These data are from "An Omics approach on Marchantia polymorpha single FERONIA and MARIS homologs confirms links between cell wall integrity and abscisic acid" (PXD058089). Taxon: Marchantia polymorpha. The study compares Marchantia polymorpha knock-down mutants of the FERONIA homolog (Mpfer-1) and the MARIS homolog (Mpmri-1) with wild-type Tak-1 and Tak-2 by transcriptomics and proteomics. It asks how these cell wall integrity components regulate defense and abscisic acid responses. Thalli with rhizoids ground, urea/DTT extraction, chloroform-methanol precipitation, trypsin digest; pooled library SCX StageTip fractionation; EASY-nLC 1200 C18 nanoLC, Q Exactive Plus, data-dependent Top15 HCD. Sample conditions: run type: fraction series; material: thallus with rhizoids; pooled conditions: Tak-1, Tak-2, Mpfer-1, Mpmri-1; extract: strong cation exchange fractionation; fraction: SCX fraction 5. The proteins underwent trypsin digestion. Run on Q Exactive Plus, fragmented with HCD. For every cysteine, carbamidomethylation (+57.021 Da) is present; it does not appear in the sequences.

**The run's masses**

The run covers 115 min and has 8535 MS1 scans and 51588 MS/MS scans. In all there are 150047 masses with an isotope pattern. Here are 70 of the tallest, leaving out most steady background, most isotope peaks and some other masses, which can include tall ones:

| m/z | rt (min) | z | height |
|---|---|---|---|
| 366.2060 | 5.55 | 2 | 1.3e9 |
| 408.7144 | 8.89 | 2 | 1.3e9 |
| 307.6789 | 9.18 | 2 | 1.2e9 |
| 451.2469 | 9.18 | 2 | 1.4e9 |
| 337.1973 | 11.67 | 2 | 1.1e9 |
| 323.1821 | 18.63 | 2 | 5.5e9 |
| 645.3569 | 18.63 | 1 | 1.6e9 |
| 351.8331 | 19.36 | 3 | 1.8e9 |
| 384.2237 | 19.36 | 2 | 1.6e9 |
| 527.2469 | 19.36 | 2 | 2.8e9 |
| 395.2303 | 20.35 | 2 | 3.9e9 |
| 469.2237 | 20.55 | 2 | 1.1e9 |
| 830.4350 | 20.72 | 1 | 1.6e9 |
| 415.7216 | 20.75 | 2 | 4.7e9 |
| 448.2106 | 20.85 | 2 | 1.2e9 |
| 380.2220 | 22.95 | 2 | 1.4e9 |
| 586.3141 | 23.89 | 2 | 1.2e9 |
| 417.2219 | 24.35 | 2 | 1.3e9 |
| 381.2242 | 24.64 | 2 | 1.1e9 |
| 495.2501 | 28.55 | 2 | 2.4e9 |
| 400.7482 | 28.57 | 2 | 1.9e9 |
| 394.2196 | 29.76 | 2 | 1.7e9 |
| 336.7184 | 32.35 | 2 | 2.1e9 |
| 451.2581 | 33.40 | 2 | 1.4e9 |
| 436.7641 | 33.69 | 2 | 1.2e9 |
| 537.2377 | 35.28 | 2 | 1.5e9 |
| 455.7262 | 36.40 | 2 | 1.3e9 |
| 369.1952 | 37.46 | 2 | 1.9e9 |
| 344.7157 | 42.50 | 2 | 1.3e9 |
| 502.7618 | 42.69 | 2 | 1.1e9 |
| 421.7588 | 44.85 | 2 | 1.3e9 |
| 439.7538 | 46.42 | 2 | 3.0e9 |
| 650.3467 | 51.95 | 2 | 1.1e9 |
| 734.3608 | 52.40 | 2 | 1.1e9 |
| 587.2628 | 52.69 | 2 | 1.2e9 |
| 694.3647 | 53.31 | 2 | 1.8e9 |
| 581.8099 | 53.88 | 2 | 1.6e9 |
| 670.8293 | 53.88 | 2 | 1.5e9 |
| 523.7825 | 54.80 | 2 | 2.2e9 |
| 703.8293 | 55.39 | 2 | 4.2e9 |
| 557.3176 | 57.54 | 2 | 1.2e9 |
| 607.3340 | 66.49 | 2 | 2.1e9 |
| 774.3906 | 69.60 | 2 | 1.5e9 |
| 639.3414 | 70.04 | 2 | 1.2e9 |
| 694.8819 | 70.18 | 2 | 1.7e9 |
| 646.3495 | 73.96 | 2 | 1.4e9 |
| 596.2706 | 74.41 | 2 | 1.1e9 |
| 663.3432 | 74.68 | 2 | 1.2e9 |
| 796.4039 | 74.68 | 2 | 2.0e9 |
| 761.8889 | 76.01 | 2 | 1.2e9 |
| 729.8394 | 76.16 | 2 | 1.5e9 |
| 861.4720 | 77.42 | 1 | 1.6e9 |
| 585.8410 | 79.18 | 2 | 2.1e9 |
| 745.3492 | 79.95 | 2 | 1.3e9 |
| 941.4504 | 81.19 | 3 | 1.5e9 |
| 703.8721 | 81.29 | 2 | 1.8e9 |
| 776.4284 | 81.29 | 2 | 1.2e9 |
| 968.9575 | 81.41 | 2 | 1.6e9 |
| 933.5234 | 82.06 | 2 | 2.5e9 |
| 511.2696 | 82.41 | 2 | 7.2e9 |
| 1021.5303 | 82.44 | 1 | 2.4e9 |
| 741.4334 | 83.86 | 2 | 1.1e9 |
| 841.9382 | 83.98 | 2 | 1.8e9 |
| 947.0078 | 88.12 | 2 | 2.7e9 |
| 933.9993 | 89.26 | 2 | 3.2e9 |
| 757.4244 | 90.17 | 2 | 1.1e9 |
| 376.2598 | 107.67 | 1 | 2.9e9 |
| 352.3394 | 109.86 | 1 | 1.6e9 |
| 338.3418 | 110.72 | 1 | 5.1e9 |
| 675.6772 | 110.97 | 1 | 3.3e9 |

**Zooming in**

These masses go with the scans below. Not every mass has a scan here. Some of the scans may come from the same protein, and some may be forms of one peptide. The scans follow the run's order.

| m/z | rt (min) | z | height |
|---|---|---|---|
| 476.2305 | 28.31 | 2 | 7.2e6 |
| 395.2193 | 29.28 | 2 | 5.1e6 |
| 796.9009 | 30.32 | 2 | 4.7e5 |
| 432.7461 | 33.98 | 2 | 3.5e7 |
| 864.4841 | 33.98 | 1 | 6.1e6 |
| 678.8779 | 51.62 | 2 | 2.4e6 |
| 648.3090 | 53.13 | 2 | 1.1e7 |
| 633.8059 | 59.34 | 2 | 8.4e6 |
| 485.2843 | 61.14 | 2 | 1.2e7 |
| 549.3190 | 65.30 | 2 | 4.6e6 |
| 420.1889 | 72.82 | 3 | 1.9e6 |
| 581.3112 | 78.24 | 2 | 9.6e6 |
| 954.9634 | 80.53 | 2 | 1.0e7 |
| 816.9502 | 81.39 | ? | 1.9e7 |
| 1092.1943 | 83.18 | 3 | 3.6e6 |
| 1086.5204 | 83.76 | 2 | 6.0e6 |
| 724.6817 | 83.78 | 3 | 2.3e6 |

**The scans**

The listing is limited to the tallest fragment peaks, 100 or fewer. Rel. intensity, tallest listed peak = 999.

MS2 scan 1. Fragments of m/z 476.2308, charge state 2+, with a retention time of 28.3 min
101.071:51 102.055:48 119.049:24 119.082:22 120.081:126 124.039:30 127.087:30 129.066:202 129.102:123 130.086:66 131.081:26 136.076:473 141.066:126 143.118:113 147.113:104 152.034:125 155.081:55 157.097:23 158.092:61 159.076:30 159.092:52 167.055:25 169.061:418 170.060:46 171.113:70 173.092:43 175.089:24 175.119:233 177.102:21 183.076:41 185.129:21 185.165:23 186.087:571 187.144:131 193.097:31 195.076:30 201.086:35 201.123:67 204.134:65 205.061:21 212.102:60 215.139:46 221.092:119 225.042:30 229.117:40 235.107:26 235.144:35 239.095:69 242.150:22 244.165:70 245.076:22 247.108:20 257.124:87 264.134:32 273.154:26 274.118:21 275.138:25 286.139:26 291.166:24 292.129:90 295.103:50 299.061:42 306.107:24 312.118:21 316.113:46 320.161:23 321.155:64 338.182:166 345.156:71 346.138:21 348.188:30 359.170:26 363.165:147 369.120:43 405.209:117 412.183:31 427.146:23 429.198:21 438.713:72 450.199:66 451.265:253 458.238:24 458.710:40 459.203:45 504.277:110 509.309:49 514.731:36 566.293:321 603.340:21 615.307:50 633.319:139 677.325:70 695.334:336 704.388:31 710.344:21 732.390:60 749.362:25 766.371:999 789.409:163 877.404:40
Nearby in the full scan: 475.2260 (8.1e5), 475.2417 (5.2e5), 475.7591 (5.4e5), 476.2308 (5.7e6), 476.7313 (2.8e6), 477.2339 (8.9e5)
Call: GQAEDLYR 0.99
From: Crooked neck protein (Mp_6g08750, A0AAF6BQ02)
Assignments:
mz,ion
766.371,y6
186.087,b2
136.076,imm. Y
169.061,b2-NH3
695.334,y5
566.293,y4
451.265,y3
175.119,y1
338.182,y2
257.124,b3
438.713,y7-H2O++
677.325,y5-H2O
201.123,DL-CO internal
321.155,y2-NH3
158.092,a2
101.071,imm. Q
102.055,imm. E
316.113,AED internal
173.092,AE-CO internal
183.076,AE-H2O internal
877.404,y7-NH3
229.117,DL internal
201.086,AE internal
275.138,y4-NH3++
245.076,ED internal
429.198,AEDL internal
Likely interfering peptide: YGVEVGGSGK [z=2] - y1 147.113, y2 204.134, b2 221.092, y3 291.166, b3 320.161, y4 348.188, y5 405.209, y6 504.277, y7 633.319, y8 732.390, y9 789.409

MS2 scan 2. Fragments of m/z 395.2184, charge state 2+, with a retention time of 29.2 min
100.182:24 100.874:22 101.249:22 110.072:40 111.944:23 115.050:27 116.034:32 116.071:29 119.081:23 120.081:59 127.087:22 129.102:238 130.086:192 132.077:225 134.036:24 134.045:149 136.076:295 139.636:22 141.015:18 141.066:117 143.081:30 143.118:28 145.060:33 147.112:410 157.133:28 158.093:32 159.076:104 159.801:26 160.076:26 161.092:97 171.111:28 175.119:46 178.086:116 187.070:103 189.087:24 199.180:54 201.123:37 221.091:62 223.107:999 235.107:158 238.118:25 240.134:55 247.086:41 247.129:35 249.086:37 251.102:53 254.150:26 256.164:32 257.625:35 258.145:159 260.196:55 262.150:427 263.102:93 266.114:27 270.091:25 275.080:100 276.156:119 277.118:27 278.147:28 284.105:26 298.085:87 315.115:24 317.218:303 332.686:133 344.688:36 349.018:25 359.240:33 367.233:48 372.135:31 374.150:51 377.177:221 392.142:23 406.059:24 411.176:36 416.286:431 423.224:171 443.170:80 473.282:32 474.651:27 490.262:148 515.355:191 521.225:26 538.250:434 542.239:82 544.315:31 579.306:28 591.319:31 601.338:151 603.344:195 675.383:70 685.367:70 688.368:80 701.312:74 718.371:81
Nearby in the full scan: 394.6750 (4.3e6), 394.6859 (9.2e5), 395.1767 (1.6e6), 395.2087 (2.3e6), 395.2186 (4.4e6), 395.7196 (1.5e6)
Call: NCVVGLK 0.99
From: fumarate hydratase (AXG93_1660s1030, A0A176VTA3)
Assignments:
mz,ion
416.286,y4
147.112,y1
317.218,y3
129.102,y1-H2O
130.086,y1-NH3
515.355,y5
275.080,b2
675.383,y6
260.196,y2
374.150,b3
247.086,a2
256.164,VVG internal

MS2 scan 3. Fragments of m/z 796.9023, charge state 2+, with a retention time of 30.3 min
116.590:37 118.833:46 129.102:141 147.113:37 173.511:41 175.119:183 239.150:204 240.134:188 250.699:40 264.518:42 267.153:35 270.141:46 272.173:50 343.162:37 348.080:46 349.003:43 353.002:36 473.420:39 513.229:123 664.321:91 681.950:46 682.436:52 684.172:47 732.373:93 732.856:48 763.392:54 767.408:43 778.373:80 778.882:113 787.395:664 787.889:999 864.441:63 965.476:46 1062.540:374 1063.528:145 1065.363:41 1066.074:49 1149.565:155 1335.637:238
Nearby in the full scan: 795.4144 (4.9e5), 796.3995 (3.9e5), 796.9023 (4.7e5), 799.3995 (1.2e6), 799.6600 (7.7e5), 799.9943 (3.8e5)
Call: QKGESPTTVSSSIDR at M+1 0.99
From: Uncharacterized protein (AXG93_773s1860, A0A176WCI0)
Assignments:
mz,ion
787.889,prec-NH3++
787.395,prec-H2O++
1062.540,y10
1335.637,y13
239.150,b2-H2O
240.134,b2-NH3
175.119,y1
1149.565,y11
513.229,b5-NH3
732.373,y14++
664.321,y6
864.441,y8
763.392,y7
965.476,y9

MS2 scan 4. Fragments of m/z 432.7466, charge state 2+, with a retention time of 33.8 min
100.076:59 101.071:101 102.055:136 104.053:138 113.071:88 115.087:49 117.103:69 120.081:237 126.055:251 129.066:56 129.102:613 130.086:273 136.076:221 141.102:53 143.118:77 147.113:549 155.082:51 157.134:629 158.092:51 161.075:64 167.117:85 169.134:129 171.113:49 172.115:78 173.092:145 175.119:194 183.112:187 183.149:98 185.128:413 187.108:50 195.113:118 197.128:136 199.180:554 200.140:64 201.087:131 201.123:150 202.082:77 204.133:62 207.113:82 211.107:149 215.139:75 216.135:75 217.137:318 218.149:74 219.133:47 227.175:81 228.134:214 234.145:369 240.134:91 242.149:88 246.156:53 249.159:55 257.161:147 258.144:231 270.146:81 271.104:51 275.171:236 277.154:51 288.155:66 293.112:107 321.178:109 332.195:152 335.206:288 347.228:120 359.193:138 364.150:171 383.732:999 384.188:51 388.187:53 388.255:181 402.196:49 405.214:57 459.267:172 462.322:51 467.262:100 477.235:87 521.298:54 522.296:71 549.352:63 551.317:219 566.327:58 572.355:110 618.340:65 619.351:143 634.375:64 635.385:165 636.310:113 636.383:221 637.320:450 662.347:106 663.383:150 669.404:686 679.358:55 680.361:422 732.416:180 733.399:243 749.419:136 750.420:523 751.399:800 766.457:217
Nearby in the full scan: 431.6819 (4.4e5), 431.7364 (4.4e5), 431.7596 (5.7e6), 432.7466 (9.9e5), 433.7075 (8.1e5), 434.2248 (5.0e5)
Call: IAEYLQK 0.99
From: fumarate hydratase (AXG93_1660s1030, A0A176VTA3)
Assignments:
mz,ion
751.399,y6
157.134,a2
129.102,y1-H2O
147.113,y1
680.361,y5
185.128,b2
130.086,y1-NH3
275.171,y2
258.144,y2-NH3
136.076,imm. Y
551.317,y4
388.255,y3
364.150,AEY internal
257.161,y2-H2O
102.055,imm. E
662.347,y5-H2O
101.071,imm. Q
477.235,b4
167.117,b2-H2O
405.214,YLQ internal

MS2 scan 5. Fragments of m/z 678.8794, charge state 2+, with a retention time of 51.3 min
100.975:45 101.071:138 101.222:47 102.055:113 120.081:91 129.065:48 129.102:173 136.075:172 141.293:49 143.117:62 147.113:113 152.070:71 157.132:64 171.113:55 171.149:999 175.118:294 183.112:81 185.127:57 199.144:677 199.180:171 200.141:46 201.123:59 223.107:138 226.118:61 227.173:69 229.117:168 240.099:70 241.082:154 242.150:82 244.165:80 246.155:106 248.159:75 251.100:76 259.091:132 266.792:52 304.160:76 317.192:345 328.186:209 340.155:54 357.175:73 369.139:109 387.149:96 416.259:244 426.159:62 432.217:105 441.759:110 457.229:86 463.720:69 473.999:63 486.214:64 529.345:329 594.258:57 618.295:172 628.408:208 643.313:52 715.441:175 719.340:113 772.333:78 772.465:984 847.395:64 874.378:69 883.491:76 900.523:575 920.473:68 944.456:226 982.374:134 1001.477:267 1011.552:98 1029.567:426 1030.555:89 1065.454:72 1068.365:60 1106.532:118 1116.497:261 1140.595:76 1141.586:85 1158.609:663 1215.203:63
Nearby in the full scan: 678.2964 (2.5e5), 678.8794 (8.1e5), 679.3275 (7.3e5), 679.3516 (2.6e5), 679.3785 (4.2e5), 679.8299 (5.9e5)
Call: VVEEQGSVLVAAR 0.99
From: UBX domain-containing protein (AXG93_2490s1380, A0A176W5N8)
Assignments:
mz,ion
171.149,a2
772.465,y8
199.144,b2
1158.609,y11
900.523,y9
1029.567,y10
317.192,y3
529.345,y5
175.118,y1
416.259,y4
328.186,b3
628.408,y6
715.441,y7
229.117,VE internal
241.082,EE-H2O internal
101.071,imm. Q
259.091,EE internal
102.055,imm. E
441.759,y9-H2O++
369.139,EEQ-H2O internal
246.155,y2
1011.552,y10-H2O
387.149,EEQ internal
457.229,b4
1141.586,y11-NH3
1140.595,y11-H2O
883.491,y9-NH3
143.117,VA-CO internal
201.123,VE-CO internal
171.113,VA internal
Likely interfering peptide: AGIDGPQTWQER [z=2] - b2 129.065, b3 242.150, y2 304.160, b4 357.175, y3 432.217, y4 618.295, y5 719.340, y7 944.456, y8 1001.477, y9 1116.497

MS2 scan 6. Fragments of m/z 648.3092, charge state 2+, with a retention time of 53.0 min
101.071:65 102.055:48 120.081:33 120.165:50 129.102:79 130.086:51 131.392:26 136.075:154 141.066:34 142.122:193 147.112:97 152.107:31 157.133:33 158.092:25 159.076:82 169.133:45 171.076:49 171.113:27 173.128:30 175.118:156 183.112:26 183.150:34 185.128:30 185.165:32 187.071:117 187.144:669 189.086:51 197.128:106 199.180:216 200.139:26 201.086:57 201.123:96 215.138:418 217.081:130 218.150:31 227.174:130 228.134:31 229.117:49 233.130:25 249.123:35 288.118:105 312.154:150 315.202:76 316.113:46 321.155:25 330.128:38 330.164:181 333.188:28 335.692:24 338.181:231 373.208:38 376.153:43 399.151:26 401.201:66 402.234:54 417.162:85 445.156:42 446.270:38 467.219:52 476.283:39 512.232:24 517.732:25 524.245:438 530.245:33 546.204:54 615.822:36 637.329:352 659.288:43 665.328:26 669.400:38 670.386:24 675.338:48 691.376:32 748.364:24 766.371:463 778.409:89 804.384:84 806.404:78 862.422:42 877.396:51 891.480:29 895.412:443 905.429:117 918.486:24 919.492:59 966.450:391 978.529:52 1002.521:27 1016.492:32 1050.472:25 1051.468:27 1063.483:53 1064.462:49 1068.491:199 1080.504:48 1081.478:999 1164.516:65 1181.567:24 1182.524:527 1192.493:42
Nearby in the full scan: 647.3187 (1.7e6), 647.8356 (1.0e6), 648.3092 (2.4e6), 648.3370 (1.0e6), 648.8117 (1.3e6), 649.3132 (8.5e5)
Call: ITDAEELGEYR 0.99
From: Crooked neck protein (Mp_6g08750, A0AAF6BQ02)
Assignments:
mz,ion
1081.478,y9
187.144,a2
1182.524,y10
766.371,y6
895.412,y7
524.245,y4
215.138,b2
966.450,y8
637.329,y5
338.181,y2
330.164,b3
175.118,y1
136.075,imm. Y
312.154,b3-H2O
217.081,TD internal
187.071,DA internal
197.128,b2-H2O
288.118,TDA internal
417.162,TDAE internal
159.076,DA-CO internal
401.201,b4
1164.516,y10-H2O
201.086,AE internal
467.219,y3
877.396,y7-H2O
189.086,TD-CO internal
102.055,imm. E
316.113,DAE internal
659.288,b6
445.156,DAEE internal
330.128,AEE internal
373.208,a4
530.245,b5
171.113,LG internal
158.092,y1-NH3
321.155,y2-NH3
748.364,y6-H2O
512.232,b5-H2O

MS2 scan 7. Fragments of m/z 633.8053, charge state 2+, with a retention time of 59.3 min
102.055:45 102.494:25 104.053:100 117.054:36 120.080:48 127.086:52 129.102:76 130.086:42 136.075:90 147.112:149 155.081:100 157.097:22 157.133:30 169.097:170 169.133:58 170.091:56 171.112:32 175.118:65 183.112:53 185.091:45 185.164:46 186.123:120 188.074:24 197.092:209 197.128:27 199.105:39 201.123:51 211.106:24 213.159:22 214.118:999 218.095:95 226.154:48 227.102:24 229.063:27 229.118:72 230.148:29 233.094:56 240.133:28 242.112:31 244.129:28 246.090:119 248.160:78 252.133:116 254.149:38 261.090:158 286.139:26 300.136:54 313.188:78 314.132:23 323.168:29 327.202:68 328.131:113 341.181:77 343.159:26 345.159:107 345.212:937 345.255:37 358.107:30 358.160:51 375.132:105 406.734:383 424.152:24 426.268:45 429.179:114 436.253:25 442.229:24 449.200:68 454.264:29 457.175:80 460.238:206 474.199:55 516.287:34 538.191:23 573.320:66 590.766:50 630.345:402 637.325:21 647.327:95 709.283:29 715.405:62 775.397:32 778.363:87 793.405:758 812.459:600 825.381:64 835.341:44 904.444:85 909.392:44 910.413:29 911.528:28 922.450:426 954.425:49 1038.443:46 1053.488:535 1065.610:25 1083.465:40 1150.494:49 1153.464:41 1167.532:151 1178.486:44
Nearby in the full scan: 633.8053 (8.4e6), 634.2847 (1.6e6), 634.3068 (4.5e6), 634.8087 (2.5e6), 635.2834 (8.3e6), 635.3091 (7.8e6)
Call: VNMEYGLDPTK 0.99
From: fumarate hydratase (AXG93_1660s1030, A0A176VTA3)
Assignments:
mz,ion
214.118,b2
345.212,y3
793.405,y7
1053.488,y9
922.450,y8
630.345,y6
197.092,b2-NH3
460.238,y4
261.090,ME internal
1167.532,y10
147.112,y1
186.123,a2
246.090,NM internal
328.131,b3-NH3
345.159,b3
375.132,NME internal
104.053,imm. M
218.095,NM-CO internal
136.075,imm. Y
904.444,y8-H2O
457.175,b4-NH3
248.160,y2
129.102,y1-H2O
229.118,LD internal
327.202,y3-H2O
449.200,YGLD internal
573.320,y5
233.094,ME-CO internal
474.199,b4
1150.494,y10-NH3
102.055,imm. E
130.086,y1-NH3
199.105,PT internal
171.112,GL internal
775.397,y7-H2O
230.148,y2-H2O
286.139,GLD internal
424.152,MEY internal
442.229,y4-H2O
314.132,DPT internal
538.191,NMEY internal
Likely interfering peptide: LSGPVPPTQLTR [z=2] - y1 175.118, b2 201.123, b5 454.264, y6 715.405, y7 812.459, y8 911.528

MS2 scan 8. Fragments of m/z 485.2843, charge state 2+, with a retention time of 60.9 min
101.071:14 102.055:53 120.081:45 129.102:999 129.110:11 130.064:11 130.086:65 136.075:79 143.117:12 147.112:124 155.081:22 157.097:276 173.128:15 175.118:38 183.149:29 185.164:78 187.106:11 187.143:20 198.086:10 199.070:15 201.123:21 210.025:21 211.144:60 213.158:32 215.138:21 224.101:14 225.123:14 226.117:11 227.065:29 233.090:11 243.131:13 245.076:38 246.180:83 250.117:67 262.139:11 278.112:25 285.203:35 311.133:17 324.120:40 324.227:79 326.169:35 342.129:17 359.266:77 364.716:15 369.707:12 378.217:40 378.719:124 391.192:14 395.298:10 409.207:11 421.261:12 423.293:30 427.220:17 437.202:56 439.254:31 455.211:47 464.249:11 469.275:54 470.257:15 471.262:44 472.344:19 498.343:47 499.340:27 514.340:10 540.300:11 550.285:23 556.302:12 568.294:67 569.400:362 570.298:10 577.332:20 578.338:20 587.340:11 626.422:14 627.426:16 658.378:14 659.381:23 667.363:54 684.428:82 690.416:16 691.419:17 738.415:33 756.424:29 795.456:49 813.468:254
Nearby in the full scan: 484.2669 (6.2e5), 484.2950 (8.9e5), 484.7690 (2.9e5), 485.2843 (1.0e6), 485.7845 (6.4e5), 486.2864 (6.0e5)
Call: GVEDPLLVK 0.99
From: Uncharacterized protein (AXG93_773s1860, A0A176WCI0)
Assignments:
mz,ion
129.102,a2
569.400,y5
157.097,b2
813.468,y7
147.112,y1
246.180,y2
684.428,y6
324.227,PLL internal
185.164,LV-CO internal
359.266,y3
130.086,y1-NH3
211.144,PL internal
102.055,imm. E
795.456,y7-H2O
455.211,EDPL internal
324.120,EDP-H2O internal
245.076,ED internal
285.203,y5++
326.169,DPL internal
213.158,LV internal
439.254,DPLL internal
423.293,PLLV internal
183.149,PL-CO internal
227.065,ED-H2O internal
472.344,y4
342.129,EDP internal

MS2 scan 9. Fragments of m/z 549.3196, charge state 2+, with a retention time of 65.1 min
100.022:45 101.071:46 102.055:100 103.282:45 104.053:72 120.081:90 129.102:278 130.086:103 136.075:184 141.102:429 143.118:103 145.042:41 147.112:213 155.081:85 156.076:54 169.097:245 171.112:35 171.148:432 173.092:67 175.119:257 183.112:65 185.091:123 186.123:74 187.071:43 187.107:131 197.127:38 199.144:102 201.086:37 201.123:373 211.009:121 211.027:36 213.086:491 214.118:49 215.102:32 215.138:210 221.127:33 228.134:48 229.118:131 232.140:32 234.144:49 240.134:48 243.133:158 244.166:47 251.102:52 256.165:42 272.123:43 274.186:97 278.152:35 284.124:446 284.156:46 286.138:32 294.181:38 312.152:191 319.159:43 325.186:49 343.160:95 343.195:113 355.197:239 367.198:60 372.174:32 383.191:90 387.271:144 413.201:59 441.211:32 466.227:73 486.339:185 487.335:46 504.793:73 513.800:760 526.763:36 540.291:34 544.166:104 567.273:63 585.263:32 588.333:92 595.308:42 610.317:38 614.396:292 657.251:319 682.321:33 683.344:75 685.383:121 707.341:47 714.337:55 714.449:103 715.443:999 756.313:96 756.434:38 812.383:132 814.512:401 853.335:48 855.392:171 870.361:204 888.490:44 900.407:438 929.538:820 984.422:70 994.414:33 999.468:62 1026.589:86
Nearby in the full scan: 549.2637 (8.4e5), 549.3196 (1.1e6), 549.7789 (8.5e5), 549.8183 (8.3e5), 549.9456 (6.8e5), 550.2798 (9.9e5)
Call: APDVTQVLVR 0.99
From: UBX domain-containing protein (AXG93_2490s1380, A0A176W5N8)
Assignments:
mz,ion
715.443,y6
929.538,y8
513.800,y9++
284.124,b3
141.102,a2
814.512,y7
614.396,y5
175.119,y1
169.097,b2
355.197,a4
312.152,PDV internal
486.339,y4
387.271,y3
274.186,y2
383.191,b4
1026.589,y9
466.227,b5-H2O
504.793,y9-H2O++
413.201,PDVT internal
101.071,imm. Q
Likely interfering peptide: VVGEFTFGDK [z=2] - y1 147.112, b2 199.144, b3 256.165, y3 319.159, y5 567.273, y8 900.407

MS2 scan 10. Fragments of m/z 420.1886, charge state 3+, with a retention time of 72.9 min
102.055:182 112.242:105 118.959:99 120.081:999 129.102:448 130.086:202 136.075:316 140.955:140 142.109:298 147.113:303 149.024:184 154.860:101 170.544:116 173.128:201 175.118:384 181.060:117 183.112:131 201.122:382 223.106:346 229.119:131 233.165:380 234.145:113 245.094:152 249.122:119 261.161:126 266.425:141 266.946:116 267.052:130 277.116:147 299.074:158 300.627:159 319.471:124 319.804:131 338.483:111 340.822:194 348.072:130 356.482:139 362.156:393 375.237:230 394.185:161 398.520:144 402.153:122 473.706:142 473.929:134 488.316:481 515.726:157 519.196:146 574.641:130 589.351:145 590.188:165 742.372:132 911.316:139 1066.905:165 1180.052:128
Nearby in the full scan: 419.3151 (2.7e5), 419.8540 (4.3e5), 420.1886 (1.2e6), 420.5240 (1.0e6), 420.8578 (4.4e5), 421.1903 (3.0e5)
Call: unassigned

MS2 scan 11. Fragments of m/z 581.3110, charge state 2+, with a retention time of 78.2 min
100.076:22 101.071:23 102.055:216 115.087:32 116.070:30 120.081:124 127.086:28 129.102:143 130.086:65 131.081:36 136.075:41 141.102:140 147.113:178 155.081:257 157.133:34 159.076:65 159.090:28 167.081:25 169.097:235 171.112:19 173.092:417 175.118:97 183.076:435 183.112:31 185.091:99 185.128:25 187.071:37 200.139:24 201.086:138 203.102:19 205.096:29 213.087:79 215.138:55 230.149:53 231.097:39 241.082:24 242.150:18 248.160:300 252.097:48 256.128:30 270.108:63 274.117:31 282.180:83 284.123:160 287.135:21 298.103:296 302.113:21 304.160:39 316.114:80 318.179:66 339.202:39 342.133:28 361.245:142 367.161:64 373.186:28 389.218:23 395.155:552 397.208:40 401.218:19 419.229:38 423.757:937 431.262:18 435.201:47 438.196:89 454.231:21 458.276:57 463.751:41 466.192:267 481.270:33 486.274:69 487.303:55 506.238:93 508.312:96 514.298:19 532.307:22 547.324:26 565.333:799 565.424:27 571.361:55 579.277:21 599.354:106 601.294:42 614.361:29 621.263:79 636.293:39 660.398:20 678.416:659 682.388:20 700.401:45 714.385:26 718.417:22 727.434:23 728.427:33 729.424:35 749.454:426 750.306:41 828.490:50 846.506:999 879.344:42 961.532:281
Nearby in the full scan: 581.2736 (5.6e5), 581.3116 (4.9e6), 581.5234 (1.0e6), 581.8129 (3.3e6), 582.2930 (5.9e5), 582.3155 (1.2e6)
Call: EADPALGFLTK 0.99
From: Crooked neck protein (Mp_6g08750, A0AAF6BQ02)
Assignments:
mz,ion
846.506,y8
423.757,y8++
565.333,y5
678.416,y6
395.155,b4-H2O
183.076,b2-H2O
749.454,y7
173.092,a2
248.160,y2
298.103,b3-H2O
961.532,y9
466.192,b5-H2O
169.097,PA internal
102.055,a1
147.113,y1
284.123,ADP internal
129.102,y1-H2O
361.245,y3
141.102,PA-CO internal
201.086,b2
120.081,imm. F
599.354,PALGFL internal
185.091,DP-CO internal
508.312,y4
282.180,PAL internal
316.114,b3
213.087,DP internal
318.179,LGF internal
130.086,y1-NH3
159.076,AD-CO internal
215.138,LT internal
230.149,y2-H2O
828.490,y8-H2O
397.208,DPAL internal
636.293,b7-H2O
339.202,PALG internal
419.229,GFLT internal
187.071,AD internal
157.133,AL-CO internal
481.270,y9++
205.096,GF internal
547.324,y5-H2O
185.128,AL internal
389.218,ALGF internal
579.277,b6-H2O
171.112,LG internal
431.262,LGFL internal
242.150,ALG internal

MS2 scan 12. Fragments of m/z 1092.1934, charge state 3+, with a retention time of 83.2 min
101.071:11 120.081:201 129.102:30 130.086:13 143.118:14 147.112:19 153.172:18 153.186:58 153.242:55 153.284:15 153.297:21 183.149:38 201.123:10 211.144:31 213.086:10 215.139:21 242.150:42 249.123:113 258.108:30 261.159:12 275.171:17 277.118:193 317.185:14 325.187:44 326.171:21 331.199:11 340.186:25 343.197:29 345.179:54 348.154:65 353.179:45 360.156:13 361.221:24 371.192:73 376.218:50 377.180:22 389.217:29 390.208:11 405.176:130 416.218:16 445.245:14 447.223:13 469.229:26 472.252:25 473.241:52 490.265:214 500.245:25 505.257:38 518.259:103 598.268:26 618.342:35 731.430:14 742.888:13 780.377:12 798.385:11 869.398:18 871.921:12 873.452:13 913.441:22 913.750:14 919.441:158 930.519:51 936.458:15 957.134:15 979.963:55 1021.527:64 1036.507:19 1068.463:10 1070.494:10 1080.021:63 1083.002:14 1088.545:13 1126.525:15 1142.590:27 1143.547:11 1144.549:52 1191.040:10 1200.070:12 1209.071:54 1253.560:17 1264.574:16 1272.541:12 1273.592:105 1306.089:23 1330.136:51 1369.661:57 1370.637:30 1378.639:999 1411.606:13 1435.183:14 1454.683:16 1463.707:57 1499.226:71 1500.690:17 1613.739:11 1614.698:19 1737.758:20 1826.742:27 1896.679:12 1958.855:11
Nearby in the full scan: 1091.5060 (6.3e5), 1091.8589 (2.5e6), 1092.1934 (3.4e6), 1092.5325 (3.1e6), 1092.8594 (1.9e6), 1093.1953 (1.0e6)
Call: FEAGLPLEEESISEEEGREPDAQILETQK at M+1 0.99
From: Crooked neck protein (Mp_6g08750, A0AAF6BQ02)
Assignments:
mz,ion
1378.639,y24++
490.265,a5
120.081,imm. F
277.118,b2
405.176,b4
249.123,a2
1273.592,y22++
518.259,b5
371.192,EAGL internal
1499.226,y27++
348.154,b3
1080.021,y19++
1463.707,y26++
1369.661,y24-H2O++
979.963,y17++
1209.071,y21++
1144.549,y20++
930.519,y8
1330.136,y23++
376.218,y3
242.150,QI internal
183.149,LP-CO internal
505.257,y4
618.342,y5
211.144,LP internal
129.102,y1-H2O
258.108,EAG internal
1142.590,y10
469.229,PLEE internal
598.268,PLEEE internal
340.186,PLE internal
500.245,b5-H2O
377.180,a4
1036.507,y18++
147.112,y1
275.171,y2
1264.574,y22-H2O++
1454.683,y26-H2O++
936.458,y16++
731.430,y6
1435.183,y25++
130.086,y1-NH3
742.888,y13++
871.921,y15++
1200.070,y21-H2O++
101.071,imm. Q
213.086,PD internal
201.123,SI internal

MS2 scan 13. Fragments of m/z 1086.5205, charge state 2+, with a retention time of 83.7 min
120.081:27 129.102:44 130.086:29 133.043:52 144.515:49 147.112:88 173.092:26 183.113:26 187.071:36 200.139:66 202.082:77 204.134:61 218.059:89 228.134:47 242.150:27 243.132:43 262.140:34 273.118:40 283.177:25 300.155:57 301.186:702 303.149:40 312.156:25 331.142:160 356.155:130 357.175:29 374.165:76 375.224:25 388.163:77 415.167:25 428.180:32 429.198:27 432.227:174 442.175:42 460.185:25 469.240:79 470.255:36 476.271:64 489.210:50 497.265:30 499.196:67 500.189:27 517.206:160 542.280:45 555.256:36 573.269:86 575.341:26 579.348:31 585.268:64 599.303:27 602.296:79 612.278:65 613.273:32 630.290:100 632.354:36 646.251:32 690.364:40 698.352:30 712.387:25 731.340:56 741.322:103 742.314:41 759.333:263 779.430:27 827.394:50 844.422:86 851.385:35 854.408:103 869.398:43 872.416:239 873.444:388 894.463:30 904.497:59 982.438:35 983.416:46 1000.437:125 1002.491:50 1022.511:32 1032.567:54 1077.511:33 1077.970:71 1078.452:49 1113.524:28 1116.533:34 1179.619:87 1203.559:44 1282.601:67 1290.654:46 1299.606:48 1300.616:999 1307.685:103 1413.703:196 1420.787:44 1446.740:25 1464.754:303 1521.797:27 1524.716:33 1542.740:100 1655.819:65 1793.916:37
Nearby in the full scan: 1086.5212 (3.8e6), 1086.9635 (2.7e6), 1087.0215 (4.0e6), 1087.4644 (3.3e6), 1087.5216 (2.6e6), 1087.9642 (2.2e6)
Call: CGLGELELPSNEPGSSIMPGK 0.99
From: fumarate hydratase (AXG93_1660s1030, A0A176VTA3)
Assignments:
mz,ion
1300.616,y13
301.186,y3
873.444,y9
759.333,b7
872.416,b8
1413.703,y14
432.227,y4
517.206,b5
331.142,b3
741.322,b7-H2O
854.408,b8-H2O
630.290,b6
1542.740,y15
218.059,b2
147.112,y1
844.422,a8
573.269,PGSSIM internal
602.296,a6
388.163,b4
202.082,SN internal
499.196,b5-H2O
1282.601,y13-H2O
612.278,b6-H2O
1655.819,y16
204.134,y2
300.155,LGE internal
731.340,a7
133.043,a1
489.210,a5
1002.491,y10
228.134,GLG internal
1203.559,y12
129.102,y1-H2O
243.132,EL internal
303.149,a3
187.071,GE internal
1116.533,y11
1077.511,prec-H2O++
698.352,y14-H2O++
357.175,GLGE internal
130.086,y1-NH3
429.198,GELE internal
283.177,y3-H2O

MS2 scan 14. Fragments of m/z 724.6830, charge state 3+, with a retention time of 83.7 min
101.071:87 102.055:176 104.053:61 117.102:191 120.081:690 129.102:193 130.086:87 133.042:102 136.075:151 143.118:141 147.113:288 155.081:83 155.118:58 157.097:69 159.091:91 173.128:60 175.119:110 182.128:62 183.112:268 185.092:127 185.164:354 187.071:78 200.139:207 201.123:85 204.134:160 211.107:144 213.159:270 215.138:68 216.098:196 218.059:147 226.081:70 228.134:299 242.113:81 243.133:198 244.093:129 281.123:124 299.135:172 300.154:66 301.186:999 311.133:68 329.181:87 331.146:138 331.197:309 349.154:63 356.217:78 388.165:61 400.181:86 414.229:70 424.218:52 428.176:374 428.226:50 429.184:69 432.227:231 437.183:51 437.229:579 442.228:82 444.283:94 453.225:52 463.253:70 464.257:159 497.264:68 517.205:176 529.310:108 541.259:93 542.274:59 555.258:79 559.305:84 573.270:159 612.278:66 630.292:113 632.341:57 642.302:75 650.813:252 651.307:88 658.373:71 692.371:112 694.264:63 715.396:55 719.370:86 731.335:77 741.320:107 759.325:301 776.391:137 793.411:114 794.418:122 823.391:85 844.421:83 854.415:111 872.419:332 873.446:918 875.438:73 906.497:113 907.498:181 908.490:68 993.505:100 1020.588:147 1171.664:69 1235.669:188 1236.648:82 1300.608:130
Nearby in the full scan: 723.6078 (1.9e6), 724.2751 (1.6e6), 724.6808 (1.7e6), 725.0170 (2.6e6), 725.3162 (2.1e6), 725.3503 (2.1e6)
Same neutral mass as scan 13, in a different charge state and at about the same time. Recurring here: scan 13's b7, b8, y1, y2, y3, y4, y9 and y13.
Call: CGLGELELPSNEPGSSIMPGK 0.99
From: fumarate hydratase (AXG93_1660s1030, A0A176VTA3)
Assignments:
mz,ion
301.186,y3
873.446,y9
437.229,y9++
428.176,PSNE internal
872.419,b8
759.325,b7
228.134,GLG internal
147.113,y1
650.813,y13++
432.227,y4
129.102,y1-H2O
102.055,imm. E
517.205,b5
299.135,PSN internal
204.134,y2
573.270,PGSSIM internal
218.059,b2
331.146,b3
776.391,y8
1300.608,y13
281.123,PSN-H2O internal
630.292,b6
854.415,b8-H2O
741.320,b7-H2O
133.042,a1
130.086,y1-NH3
719.370,y7
844.421,a8
442.228,PGSSI internal
242.113,PGS internal
356.217,LEL internal
731.335,a7
642.302,y13-NH3++
612.278,b6-H2O
300.154,LGE internal
388.165,b4
104.053,imm. M
632.341,y6
428.226,y9-H2O++

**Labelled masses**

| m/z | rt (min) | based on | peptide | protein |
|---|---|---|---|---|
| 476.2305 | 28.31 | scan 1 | GQAEDLYR | Crooked neck protein (A0AAF6BQ02) |
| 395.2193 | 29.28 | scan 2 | NCVVGLK | fumarate hydratase (A0A176VTA3) |
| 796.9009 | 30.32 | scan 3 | QKGESPTTVSSSIDR at M+1 | Uncharacterized protein (A0A176WCI0) |
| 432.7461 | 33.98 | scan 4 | IAEYLQK | fumarate hydratase (A0A176VTA3) |
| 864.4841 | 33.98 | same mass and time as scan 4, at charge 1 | IAEYLQK | fumarate hydratase (A0A176VTA3) |
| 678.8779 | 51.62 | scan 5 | VVEEQGSVLVAAR | UBX domain-containing protein (A0A176W5N8) |
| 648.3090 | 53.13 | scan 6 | ITDAEELGEYR | Crooked neck protein (A0AAF6BQ02) |
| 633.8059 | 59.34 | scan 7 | VNMEYGLDPTK | fumarate hydratase (A0A176VTA3) |
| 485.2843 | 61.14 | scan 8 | GVEDPLLVK | Uncharacterized protein (A0A176WCI0) |
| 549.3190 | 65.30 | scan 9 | APDVTQVLVR | UBX domain-containing protein (A0A176W5N8) |
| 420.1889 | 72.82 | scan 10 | unknown | - |
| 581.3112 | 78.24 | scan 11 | EADPALGFLTK | Crooked neck protein (A0AAF6BQ02) |
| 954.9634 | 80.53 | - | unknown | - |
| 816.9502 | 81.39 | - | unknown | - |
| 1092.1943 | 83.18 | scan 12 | FEAGLPLEEESISEEEGREPDAQILETQK at M+1 | Crooked neck protein (A0AAF6BQ02) |
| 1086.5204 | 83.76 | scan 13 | CGLGELELPSNEPGSSIMPGK | fumarate hydratase (A0A176VTA3) |
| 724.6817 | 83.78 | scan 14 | CGLGELELPSNEPGSSIMPGK | fumarate hydratase (A0A176VTA3) |

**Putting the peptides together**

- Scans 1, 6, 11 and 12: 4 peptides of Crooked neck protein (Mp_6g08750, A0AAF6BQ02). These scans cover residues 5-15, 62-72, 294-301 and 566-594 of its 710 residues.
- Scans 2, 4, 7, 13 and 14: 4 peptides of fumarate hydratase (AXG93_1660s1030, A0A176VTA3). These scans cover residues 98-108, 342-362, 424-430 and 436-442 of its 501 residues.
- Scans 3 and 8: 2 peptides of Uncharacterized protein (AXG93_773s1860, A0A176WCI0). These scans cover residues 13-21 and 290-304 of its 400 residues.
- Scans 5 and 9: 2 peptides of UBX domain-containing protein (AXG93_2490s1380, A0A176W5N8). These scans cover residues 348-360 and 451-460 of its 533 residues.